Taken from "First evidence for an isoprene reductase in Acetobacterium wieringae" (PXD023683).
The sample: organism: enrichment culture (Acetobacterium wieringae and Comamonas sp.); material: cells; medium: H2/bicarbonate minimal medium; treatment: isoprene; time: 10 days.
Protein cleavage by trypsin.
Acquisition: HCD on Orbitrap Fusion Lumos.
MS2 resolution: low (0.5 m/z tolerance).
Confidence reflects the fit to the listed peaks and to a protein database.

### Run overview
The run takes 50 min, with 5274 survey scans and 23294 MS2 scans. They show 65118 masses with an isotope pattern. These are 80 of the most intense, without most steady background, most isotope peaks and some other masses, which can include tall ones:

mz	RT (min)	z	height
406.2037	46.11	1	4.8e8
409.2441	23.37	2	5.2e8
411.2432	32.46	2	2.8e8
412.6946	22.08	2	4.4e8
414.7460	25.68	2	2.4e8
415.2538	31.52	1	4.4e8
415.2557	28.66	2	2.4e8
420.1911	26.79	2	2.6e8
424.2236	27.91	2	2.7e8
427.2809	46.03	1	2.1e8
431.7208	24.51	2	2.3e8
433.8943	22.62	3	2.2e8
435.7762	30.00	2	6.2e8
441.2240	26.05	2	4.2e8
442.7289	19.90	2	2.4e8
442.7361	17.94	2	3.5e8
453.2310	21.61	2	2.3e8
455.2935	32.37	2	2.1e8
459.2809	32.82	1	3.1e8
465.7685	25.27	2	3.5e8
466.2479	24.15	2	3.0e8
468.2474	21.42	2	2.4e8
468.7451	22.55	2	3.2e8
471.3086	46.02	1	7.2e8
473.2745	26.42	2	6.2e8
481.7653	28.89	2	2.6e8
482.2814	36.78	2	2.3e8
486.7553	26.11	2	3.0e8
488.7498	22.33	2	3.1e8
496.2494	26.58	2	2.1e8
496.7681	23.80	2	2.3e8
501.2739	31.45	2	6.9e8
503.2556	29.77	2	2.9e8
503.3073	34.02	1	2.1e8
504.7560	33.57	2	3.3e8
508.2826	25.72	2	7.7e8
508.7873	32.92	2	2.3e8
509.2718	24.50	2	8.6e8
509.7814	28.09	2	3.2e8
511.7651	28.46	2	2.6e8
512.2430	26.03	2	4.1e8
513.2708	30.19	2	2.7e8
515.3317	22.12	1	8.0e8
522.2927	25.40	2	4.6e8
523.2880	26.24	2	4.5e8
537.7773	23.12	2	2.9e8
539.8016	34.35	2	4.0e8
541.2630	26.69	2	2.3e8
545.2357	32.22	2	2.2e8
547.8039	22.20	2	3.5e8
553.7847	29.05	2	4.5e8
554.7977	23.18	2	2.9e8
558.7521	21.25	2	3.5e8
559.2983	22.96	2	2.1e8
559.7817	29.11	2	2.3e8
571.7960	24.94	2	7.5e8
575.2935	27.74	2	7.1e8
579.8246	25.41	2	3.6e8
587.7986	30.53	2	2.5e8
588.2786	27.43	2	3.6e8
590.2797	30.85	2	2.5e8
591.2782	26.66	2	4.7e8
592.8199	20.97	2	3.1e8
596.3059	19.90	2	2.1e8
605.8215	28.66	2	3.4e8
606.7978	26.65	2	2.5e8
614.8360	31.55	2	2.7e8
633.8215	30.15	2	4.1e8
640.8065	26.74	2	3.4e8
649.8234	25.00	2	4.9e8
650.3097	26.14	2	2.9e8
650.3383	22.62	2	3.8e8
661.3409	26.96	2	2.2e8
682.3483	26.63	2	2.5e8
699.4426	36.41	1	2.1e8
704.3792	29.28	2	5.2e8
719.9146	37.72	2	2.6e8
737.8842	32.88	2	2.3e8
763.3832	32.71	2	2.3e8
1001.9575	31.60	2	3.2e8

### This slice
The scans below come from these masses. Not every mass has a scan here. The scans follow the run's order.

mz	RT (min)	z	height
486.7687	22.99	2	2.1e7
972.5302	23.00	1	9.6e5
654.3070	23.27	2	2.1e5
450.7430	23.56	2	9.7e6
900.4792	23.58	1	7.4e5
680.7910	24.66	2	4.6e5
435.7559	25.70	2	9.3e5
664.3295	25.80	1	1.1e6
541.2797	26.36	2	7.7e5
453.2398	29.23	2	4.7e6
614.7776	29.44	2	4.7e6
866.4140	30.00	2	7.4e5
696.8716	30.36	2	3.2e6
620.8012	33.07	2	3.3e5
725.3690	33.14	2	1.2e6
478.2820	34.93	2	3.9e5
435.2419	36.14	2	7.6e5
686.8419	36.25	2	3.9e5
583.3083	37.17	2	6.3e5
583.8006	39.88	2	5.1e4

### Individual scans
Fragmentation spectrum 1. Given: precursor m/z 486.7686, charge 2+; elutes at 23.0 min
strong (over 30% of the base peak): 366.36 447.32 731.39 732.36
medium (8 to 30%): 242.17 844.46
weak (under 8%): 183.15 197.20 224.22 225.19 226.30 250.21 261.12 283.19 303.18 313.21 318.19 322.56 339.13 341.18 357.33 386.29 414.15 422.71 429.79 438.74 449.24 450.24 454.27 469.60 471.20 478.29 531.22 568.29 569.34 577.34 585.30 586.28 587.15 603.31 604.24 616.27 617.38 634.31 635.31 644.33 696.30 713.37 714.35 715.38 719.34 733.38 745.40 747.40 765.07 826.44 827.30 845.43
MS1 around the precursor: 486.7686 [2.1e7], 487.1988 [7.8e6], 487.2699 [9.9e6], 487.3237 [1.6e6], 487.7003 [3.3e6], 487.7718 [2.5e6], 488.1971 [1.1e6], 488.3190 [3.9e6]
Proposed peptide: KLPGQMGNK
Estimated confidence: very strong
Labelled peaks:
ion	m/z
y3	318.19
y4	449.24
y6	634.31
y7	731.39
y7++	366.36
y8	844.46
b2	242.17
y7-H2O	713.37
b2-H2O	224.22
y6 13C	635.31
y7 13C	732.36

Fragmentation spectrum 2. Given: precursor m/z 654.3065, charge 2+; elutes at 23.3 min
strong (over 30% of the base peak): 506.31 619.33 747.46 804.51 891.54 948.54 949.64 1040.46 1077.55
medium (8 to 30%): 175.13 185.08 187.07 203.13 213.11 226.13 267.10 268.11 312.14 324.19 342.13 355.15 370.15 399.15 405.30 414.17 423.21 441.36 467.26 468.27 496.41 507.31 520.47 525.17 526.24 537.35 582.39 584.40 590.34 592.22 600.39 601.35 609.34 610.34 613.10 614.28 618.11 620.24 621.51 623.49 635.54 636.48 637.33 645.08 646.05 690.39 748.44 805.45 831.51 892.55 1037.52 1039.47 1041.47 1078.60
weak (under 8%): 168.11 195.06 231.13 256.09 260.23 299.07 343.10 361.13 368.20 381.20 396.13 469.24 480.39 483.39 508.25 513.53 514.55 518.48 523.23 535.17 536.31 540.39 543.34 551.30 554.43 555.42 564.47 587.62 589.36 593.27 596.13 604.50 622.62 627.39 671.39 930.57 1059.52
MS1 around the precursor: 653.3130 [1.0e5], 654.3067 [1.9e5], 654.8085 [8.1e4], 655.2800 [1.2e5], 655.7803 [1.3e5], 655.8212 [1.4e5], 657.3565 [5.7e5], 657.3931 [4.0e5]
Proposed peptide: ETEGSGGAITTER
Estimated confidence: very strong
Labelled peaks:
ion	m/z
y1	175.13
y3	405.30
y4	506.31
y5	619.33
y6	690.39
y7	747.46
y8	804.51
y9	891.54
y10	948.54
y11	1077.55
b2	231.13
y10-H2O	930.57
y11-H2O	1059.52
b2-H2O	213.11
b3-H2O	342.13
b4-H2O	399.15
b6-H2O	543.34
b8-H2O	671.39
a2	203.13
y4 13C	507.31
y5 13C	620.24
y7 13C	748.44
y8 13C	805.45
y9 13C	892.55
y10 13C	949.64
y11 13C	1078.60

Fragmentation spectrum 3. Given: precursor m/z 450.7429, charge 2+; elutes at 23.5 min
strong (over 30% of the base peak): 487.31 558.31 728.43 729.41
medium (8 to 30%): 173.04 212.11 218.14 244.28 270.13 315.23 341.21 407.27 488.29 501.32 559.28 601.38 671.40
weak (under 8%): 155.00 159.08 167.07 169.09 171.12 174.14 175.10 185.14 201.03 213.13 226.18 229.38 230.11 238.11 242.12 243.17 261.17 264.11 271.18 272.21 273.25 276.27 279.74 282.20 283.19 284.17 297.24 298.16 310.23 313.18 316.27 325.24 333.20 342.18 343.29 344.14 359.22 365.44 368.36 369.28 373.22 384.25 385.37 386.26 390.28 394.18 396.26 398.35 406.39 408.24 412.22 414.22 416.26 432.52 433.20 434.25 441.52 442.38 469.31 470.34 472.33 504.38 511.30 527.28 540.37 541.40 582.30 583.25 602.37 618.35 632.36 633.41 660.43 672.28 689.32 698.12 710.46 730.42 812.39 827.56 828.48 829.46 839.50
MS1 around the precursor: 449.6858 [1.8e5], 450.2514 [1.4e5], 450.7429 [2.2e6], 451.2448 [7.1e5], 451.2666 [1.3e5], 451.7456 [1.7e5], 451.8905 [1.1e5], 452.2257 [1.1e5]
Proposed peptide: ATGLAPGDAK
Estimated confidence: very strong
Labelled peaks:
ion	m/z
y2	218.14
y3	333.20
y4	390.28
y5	487.31
y5++	244.28
y6	558.31
y7	671.40
y8	728.43
y9	829.46
b2	173.04
b3	230.11
b4	343.29
b5	414.22
b6	511.30
y4-NH3	373.22
y5-H2O	469.31
b3-H2O	212.11
b4-H2O	325.24
b5-H2O	396.26
a4 or y3-H2O	315.23
y5 13C	488.29
y6 13C	559.28
y7 13C	672.28
y8 13C	729.41

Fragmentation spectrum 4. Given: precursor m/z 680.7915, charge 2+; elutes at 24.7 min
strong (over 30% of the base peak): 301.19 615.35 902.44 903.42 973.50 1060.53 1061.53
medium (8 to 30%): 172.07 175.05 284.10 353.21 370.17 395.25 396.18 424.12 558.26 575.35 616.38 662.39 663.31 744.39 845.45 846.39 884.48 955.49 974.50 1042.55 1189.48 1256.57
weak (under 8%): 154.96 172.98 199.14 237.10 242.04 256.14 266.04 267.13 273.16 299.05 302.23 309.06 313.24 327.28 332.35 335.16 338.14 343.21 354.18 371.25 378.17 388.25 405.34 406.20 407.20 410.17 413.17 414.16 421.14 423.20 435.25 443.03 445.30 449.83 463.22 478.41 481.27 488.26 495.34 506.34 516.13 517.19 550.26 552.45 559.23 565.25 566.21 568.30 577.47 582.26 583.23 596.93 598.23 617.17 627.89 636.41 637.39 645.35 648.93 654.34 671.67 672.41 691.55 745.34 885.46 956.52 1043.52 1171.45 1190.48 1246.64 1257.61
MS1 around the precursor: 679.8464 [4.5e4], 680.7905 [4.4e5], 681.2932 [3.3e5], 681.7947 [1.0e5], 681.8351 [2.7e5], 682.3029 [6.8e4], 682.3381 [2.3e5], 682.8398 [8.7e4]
Proposed peptide: NGESAGTEGYGYR
Estimated confidence: very strong
Labelled peaks:
ion	m/z
y1	175.05
y2	338.14
y3	395.25
y4	558.26
y5	615.35
y6	744.39
y7	845.45
y8	902.44
y9	973.50
y10	1060.53
y11	1189.48
y12	1246.64
b2	172.07
b3	301.19
b4	388.25
y8-H2O	884.48
y9-H2O	955.49
y10-H2O	1042.55
y11-H2O	1171.45
b3-NH3	284.10
b4-H2O	370.17
a3	273.16
a6	488.26
y4 13C	559.23
y6 13C	745.34
y7 13C	846.39
y8 13C	903.42
y9 13C	974.50
y10 13C	1061.53
y11 13C	1190.48

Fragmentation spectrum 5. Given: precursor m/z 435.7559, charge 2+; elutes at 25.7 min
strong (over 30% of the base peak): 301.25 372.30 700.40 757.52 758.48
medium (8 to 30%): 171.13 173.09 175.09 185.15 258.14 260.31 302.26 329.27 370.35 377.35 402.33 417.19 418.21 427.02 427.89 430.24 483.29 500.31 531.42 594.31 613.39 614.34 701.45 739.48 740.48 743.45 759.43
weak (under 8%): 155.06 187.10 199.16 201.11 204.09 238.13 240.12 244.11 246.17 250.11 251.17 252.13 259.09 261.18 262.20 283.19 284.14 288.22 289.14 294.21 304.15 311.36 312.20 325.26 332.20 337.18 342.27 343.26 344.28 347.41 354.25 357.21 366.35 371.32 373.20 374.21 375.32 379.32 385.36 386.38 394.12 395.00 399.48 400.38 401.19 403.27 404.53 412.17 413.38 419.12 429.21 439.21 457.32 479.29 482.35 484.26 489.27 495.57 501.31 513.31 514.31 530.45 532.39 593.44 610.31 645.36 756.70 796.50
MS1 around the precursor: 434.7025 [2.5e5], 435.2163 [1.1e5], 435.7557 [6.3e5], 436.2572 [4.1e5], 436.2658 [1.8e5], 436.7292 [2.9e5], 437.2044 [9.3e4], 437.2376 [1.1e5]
Proposed peptide: IGSIQAPGK
Estimated confidence: very strong
Labelled peaks:
ion	m/z
y2	204.09
y3	301.25
y4	372.30
y5	500.31
y6	613.39
y7	700.40
y8	757.52
b2	171.13
b3	258.14
y3-H2O	283.19
y3-NH3	284.14
y5-NH3	483.29
b3-H2O	240.12
precursor-H2O++	427.02
y4 13C	373.20
y5-NH3 13C	484.26
y5 13C	501.31
y7 13C	701.45
y8 13C	758.48

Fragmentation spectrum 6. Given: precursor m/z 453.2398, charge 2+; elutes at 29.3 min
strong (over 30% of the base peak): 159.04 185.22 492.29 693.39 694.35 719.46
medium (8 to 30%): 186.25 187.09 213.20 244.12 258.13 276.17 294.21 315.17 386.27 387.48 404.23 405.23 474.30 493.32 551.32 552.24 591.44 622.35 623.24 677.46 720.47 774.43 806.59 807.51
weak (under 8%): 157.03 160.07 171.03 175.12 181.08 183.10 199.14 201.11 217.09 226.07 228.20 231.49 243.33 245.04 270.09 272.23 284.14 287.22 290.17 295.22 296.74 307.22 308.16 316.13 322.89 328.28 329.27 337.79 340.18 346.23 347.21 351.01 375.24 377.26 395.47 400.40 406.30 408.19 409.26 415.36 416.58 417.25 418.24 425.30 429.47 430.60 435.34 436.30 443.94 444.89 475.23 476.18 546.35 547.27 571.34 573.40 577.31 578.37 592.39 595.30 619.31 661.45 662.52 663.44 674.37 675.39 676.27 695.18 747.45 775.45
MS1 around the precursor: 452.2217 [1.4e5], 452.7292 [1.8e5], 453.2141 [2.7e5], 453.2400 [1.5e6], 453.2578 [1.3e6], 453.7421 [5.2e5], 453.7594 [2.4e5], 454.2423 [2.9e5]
Proposed peptide: DAGAVPTFK
Estimated confidence: very strong
Labelled peaks:
ion	m/z
y2	294.21
y4	492.29
y5	591.44
y7	719.46
b2	187.09
b3	244.12
b4	315.17
y2-H2O	276.17
y3-H2O	377.26
y4-H2O	474.30
y5-H2O	573.40
b3-H2O	226.07
a2	159.04
a5	386.27
y4 13C	493.32
y5 13C	592.39
y7 13C	720.47

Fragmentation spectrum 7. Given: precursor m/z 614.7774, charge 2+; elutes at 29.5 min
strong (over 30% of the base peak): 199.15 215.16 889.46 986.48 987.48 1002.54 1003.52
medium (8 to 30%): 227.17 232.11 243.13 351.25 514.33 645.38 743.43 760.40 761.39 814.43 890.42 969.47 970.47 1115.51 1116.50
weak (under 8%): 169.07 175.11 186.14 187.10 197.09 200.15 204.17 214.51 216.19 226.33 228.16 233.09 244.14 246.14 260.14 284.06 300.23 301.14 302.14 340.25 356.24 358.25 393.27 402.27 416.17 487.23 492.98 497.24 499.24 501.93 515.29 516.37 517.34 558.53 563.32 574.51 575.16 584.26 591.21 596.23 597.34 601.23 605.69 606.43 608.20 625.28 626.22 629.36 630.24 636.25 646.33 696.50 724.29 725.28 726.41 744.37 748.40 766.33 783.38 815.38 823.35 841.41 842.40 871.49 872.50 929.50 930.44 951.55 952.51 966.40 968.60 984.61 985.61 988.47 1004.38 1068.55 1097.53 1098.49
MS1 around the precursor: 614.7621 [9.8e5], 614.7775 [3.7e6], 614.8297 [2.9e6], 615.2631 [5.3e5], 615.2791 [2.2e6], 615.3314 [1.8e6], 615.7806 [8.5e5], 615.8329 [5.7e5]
Proposed peptide: LEGDANDYFGK
Estimated confidence: very strong
Labelled peaks:
ion	m/z
y2	204.17
y3	351.25
y4	514.33
y5	629.36
y6	743.43
y7	814.43
y8	929.50
y9	986.48
y10	1115.51
b2	243.13
b3	300.23
y2-H2O	186.14
y4-NH3	497.24
y6-NH3	726.41
y9-NH3	969.47
y10-H2O	1097.53
a2	215.16
y4 13C	515.29
y5 13C	630.24
y6 13C	744.37
y7 13C	815.38
y8 13C	930.44
y9-NH3 13C	970.47
y9 13C	987.48
y10 13C	1116.50

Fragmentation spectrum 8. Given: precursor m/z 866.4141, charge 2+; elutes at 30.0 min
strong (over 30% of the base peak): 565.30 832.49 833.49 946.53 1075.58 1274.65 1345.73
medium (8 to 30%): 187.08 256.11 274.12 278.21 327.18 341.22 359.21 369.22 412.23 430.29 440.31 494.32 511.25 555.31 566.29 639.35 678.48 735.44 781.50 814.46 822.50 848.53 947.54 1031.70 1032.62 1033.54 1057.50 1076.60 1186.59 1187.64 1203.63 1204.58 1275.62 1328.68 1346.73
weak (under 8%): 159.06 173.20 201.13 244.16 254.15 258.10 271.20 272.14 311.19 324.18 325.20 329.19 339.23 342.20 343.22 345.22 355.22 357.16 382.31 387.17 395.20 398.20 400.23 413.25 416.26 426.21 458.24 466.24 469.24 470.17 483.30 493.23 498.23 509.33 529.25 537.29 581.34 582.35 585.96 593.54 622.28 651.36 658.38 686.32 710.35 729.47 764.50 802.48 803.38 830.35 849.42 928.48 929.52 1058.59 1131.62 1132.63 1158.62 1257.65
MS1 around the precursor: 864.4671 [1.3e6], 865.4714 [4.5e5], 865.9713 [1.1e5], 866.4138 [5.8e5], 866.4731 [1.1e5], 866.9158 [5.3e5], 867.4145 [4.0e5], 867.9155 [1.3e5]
Proposed peptide: GESIAAQENPGLASEMK
Estimated confidence: very strong
Labelled peaks:
ion	m/z
y2	278.21
y4	494.32
y5	565.30
y6	678.48
y7	735.44
y8	832.49
y9	946.53
y10	1075.58
y11	1203.63
y12	1274.65
y13	1345.73
b2	187.08
b3	274.12
b4	387.17
b5	458.24
b6	529.25
y8-H2O	814.46
y9-H2O	928.48
y9-NH3	929.52
y10-H2O	1057.50
y11-NH3	1186.59
y12-NH3	1257.65
y13-NH3	1328.68
b3-H2O	256.11
b4-H2O	369.22
b5-H2O	440.31
b6-H2O	511.25
b7-H2O	639.35
a2	159.06
a4	359.21
a5	430.29
y5 13C	566.29
y8 13C	833.49
y9 13C	947.54
y10 13C	1076.60
y11-NH3 13C	1187.64
y11 13C	1204.58
y12 13C	1275.62
y13 13C	1346.73

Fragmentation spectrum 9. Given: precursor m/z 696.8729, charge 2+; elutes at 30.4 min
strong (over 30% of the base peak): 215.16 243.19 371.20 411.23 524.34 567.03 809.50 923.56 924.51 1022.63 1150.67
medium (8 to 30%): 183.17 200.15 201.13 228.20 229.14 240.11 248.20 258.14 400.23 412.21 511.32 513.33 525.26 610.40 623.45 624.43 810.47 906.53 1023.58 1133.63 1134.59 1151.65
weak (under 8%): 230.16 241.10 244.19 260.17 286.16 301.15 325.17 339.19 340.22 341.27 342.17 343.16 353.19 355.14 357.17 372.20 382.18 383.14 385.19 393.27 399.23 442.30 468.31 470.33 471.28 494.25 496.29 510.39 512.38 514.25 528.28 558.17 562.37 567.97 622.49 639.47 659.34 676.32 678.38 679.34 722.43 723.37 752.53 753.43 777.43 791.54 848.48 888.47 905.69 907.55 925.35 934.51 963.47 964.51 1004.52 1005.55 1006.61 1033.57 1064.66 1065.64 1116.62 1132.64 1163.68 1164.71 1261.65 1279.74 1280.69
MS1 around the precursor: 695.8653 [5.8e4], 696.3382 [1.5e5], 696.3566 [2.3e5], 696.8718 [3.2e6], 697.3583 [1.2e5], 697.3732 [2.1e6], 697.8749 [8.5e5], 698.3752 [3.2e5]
Proposed peptide: LEQVNGEVLYTK
Estimated confidence: very strong
Labelled peaks:
ion	m/z
y2	248.20
y3	411.23
y4	524.34
y5	623.45
y7	809.50
y8	923.56
y9	1022.63
y10	1150.67
y11	1279.74
b2	243.19
b3	371.20
b4	470.33
y3-H2O	393.27
y7-H2O	791.54
y8-NH3	906.53
y9-H2O	1004.52
y9-NH3	1005.55
y10-H2O	1132.64
y10-NH3	1133.63
y10-H2O++	567.03
y11-H2O	1261.65
b3-H2O	353.19
a2	215.16
a4	442.30
b3 13C	372.20
y3 13C	412.21
y4 13C	525.26
y5 13C	624.43
y7 13C	810.47
y8-NH3 13C	907.55
y8 13C	924.51
y9-NH3 13C	1006.61
y9 13C	1023.58
y10-NH3 13C	1134.59
y10 13C	1151.65
y11 13C	1280.69

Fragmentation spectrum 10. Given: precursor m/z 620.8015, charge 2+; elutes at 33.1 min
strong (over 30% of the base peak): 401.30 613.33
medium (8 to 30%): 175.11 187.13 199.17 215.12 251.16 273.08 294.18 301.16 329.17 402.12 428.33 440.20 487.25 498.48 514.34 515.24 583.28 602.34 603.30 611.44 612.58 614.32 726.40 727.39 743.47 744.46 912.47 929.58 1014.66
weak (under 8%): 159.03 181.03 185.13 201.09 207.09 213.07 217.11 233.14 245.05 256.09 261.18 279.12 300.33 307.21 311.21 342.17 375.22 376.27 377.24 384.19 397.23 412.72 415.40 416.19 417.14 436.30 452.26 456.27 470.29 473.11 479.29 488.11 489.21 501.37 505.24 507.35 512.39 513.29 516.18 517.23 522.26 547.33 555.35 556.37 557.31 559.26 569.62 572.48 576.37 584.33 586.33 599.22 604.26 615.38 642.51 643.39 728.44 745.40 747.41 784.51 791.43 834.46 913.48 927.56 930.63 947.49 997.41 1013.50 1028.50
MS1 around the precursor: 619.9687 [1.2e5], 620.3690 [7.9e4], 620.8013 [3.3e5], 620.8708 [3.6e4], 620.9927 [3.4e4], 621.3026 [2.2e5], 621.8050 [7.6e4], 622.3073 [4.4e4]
Proposed peptide: VDNWIPDPER
Estimated confidence: very strong
Labelled peaks:
ion	m/z
y1	175.11
y3	401.30
y5	613.33
y6	726.40
y7	912.47
b2	215.12
b3	329.17
b4	515.24
y3-NH3	384.19
b3-H2O	311.21
a2	187.13
a3	301.16
a4	487.25
immonium W	159.03
y3 13C	402.12
y5 13C	614.32
y6 13C	727.39
y7 13C	913.48

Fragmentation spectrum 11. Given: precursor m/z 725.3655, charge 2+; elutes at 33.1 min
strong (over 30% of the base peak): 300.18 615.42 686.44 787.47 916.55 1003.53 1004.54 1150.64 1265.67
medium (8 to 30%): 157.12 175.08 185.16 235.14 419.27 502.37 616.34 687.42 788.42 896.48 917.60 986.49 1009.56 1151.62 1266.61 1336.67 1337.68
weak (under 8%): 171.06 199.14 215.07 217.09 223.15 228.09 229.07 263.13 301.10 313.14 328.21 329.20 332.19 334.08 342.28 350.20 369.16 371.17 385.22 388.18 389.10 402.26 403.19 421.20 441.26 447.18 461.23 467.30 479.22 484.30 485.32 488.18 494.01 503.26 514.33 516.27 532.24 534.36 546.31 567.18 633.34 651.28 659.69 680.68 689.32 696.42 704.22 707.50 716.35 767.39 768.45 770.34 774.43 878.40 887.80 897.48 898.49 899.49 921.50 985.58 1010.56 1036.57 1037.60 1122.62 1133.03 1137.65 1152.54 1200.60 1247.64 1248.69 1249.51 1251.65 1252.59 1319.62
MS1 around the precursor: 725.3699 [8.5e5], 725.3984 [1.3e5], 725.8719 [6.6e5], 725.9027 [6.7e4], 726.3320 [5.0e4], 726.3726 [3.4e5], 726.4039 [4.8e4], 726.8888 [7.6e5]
Proposed peptide: IADFSETALNNVR
Estimated confidence: strong
Labelled peaks:
ion	m/z
y1	175.08
y3	388.18
y4	502.37
y5	615.42
y6	686.44
y7	787.47
y8	916.55
y9	1003.53
y10	1150.64
y11	1265.67
y12	1336.67
b2	185.16
b3	300.18
b4	447.18
b5	534.36
y4-H2O	484.30
y4-NH3	485.32
y8-H2O	898.49
y9-H2O	985.58
y9-NH3	986.49
y11-NH3	1248.69
y12-NH3	1319.62
b5-H2O	516.27
a4	419.27
a2 or y1-H2O	157.12
y4 13C	503.26
y5 13C	616.34
y6 13C	687.42
y7 13C	788.42
y8 13C	917.60
y9 13C	1004.54
y10 13C	1151.62
y11-NH3 13C	1249.51
y11 13C	1266.61
y12 13C	1337.68

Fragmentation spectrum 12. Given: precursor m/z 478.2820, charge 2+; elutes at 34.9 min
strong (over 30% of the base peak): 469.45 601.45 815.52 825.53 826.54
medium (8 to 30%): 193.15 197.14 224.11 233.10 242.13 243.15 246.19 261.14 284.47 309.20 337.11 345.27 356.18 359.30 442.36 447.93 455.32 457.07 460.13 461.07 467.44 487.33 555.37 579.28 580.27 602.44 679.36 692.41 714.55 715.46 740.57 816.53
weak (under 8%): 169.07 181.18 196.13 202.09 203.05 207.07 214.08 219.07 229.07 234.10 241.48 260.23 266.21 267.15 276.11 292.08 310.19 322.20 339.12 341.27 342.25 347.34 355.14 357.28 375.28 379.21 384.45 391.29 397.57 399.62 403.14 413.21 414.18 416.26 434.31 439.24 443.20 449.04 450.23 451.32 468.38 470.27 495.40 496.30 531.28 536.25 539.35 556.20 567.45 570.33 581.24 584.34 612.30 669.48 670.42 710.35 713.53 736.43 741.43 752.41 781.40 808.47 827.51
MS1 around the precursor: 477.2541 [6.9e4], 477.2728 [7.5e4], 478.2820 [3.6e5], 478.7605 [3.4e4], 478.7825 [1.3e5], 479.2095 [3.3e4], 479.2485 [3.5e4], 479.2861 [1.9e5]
Proposed peptide: ELLKPEAR
Estimated confidence: very weak
Labelled peaks:
ion	m/z
y2	246.19
y3	375.28
y6	713.53
y7	826.54
b3	356.18
b6	710.35
b7	781.40
y4-NH3	455.32
b6-H2O	692.41
precursor-H2O++	469.45
y7 13C	827.51

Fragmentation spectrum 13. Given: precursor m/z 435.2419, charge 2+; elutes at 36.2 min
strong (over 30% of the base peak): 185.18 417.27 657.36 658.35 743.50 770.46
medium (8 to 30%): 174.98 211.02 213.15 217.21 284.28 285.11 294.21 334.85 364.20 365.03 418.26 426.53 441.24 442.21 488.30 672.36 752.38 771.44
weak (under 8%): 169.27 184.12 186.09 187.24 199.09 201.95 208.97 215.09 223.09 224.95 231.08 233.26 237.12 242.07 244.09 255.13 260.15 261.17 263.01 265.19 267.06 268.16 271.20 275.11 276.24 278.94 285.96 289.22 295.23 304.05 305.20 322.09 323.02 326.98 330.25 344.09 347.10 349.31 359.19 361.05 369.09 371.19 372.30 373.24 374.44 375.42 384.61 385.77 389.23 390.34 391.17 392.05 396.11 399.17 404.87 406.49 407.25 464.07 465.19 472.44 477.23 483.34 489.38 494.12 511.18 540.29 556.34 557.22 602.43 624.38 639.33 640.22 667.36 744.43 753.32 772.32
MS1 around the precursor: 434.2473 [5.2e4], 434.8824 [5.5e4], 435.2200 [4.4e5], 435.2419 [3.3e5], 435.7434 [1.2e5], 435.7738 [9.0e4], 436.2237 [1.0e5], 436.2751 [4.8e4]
Proposed peptide: VLTDFFK
Estimated confidence: moderate
Labelled peaks:
ion	m/z
y2	294.21
y3	441.24
y4	556.34
y5	657.36
y6	770.46
b2	213.15
y2-H2O	276.24
y5-H2O	639.33
y6-H2O	752.38
a2	185.18
precursor-H2O++	426.53
y3 13C	442.21
y5 13C	658.35
y6 13C	771.44

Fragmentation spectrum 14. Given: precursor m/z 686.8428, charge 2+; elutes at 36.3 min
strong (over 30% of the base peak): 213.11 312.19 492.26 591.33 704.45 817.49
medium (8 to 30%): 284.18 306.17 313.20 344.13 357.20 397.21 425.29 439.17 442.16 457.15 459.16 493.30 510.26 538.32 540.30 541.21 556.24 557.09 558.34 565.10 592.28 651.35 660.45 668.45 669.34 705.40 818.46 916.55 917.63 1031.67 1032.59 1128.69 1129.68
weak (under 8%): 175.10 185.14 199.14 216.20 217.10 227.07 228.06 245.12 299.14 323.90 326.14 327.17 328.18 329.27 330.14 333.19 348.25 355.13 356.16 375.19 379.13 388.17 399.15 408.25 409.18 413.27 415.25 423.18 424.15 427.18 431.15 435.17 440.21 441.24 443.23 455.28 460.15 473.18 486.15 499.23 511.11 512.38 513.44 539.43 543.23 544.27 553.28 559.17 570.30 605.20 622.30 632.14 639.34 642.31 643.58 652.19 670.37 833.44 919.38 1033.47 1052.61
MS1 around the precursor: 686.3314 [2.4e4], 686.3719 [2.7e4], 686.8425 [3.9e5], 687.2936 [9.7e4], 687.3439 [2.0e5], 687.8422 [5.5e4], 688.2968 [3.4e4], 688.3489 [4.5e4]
Proposed peptide: EDPDVILVGEMR
Estimated confidence: very strong
Labelled peaks:
ion	m/z
y1	175.10
y2	306.17
y3	435.17
y4	492.26
y5	591.33
y6	704.45
y7	817.49
y8	916.55
y9	1031.67
y10	1128.69
y10++	565.10
b2	245.12
b4	457.15
b5	556.24
b6	669.34
b2-H2O	227.07
b4-H2O	439.17
b5-H2O	538.32
b6-H2O	651.35
y4 13C	493.30
b5-H2O 13C	539.43
y5 13C	592.28
b6-H2O 13C	652.19
b6 13C	670.37
y6 13C	705.40
y7 13C	818.46
y8 13C	917.63
y9 13C	1032.59
y10 13C	1129.68

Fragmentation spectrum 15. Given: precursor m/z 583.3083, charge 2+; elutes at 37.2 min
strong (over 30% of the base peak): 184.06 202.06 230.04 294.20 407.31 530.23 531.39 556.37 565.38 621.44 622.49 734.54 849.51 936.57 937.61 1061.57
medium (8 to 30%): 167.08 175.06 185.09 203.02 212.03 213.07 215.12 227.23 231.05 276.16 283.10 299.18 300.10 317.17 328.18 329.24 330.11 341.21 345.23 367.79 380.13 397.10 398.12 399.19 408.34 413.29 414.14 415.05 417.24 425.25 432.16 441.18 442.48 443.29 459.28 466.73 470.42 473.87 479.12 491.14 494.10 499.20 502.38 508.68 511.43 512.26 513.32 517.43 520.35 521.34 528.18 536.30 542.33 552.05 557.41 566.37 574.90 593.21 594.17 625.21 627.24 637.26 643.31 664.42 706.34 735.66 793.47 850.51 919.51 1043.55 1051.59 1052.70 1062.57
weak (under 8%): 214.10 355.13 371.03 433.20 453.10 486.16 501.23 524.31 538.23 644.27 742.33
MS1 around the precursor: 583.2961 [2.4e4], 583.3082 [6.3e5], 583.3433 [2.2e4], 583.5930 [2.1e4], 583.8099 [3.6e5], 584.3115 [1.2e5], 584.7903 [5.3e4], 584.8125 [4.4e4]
Proposed peptide: NDSDITLIFK
Estimated confidence: very strong
Labelled peaks:
ion	m/z
y2	294.20
y3	407.31
y4	520.35
y5	621.44
y6	734.54
y6++	367.79
y7	849.51
y7++	425.25
y8	936.57
y9	1051.59
b2	230.04
b3	317.17
b4	432.16
y2-H2O	276.16
y4-H2O	502.38
y8-NH3	919.51
b2-H2O	212.03
b2-NH3	213.07
b3-H2O	299.18
b3-NH3	300.10
b4-H2O	414.14
b4-NH3	415.05
b5-NH3	528.18
b7-NH3	742.33
a2	202.06
y3 13C	408.34
b4 13C	433.20
y4 13C	521.34
y5 13C	622.49
y6 13C	735.66
y7 13C	850.51
y8 13C	937.61
y9 13C	1052.70

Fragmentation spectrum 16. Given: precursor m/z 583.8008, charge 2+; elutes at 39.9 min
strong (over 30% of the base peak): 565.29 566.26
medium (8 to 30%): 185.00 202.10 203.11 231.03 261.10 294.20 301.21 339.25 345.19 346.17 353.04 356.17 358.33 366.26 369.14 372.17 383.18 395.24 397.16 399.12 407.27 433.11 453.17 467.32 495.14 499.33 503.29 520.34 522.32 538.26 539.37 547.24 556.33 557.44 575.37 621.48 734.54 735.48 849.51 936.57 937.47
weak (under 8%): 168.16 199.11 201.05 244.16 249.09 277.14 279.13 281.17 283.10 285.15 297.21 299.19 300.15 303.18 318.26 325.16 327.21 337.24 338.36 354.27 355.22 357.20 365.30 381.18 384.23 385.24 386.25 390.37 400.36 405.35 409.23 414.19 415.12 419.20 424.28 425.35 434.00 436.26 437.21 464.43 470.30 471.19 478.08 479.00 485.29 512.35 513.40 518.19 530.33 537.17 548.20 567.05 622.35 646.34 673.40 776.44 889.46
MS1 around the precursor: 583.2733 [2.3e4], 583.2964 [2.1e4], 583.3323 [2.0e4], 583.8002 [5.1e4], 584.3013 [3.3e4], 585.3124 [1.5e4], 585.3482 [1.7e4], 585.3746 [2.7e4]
Compared with scan 15, this peptide measures about 0.98 Da heavier. Shared peaks include that scan's y2, y3, y4, y5, y6, y7 and y8.
Proposed peptide: N(+0.98)DSDITLIFK
Estimated confidence: very strong
Labelled peaks:
ion	m/z
y2	294.20
y3	407.27
y4	520.34
y5	621.48
y6	734.54
y7	849.51
y8	936.57
b2	231.03
b4	433.11
y2-NH3	277.14
y4-NH3	503.29
b4-H2O	415.12
y8 13C	937.47

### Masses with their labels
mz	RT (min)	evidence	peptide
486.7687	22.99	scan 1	KLPGQMGNK
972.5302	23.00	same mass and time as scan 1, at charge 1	KLPGQMGNK
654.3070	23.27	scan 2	ETEGSGGAITTER
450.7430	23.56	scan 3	ATGLAPGDAK
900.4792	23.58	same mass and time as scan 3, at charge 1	ATGLAPGDAK
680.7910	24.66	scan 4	NGESAGTEGYGYR
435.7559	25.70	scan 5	IGSIQAPGK
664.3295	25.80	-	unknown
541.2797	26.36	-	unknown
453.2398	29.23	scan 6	DAGAVPTFK
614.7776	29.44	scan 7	LEGDANDYFGK
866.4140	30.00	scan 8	GESIAAQENPGLASEMK
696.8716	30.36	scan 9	LEQVNGEVLYTK
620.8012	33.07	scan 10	VDNWIPDPER
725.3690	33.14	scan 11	IADFSETALNNVR
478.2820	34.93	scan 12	ELLKPEAR (only a guess)
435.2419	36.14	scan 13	VLTDFFK (uncertain)
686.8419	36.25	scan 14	EDPDVILVGEMR
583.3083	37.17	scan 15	NDSDITLIFK
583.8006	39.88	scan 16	N(+0.98)DSDITLIFK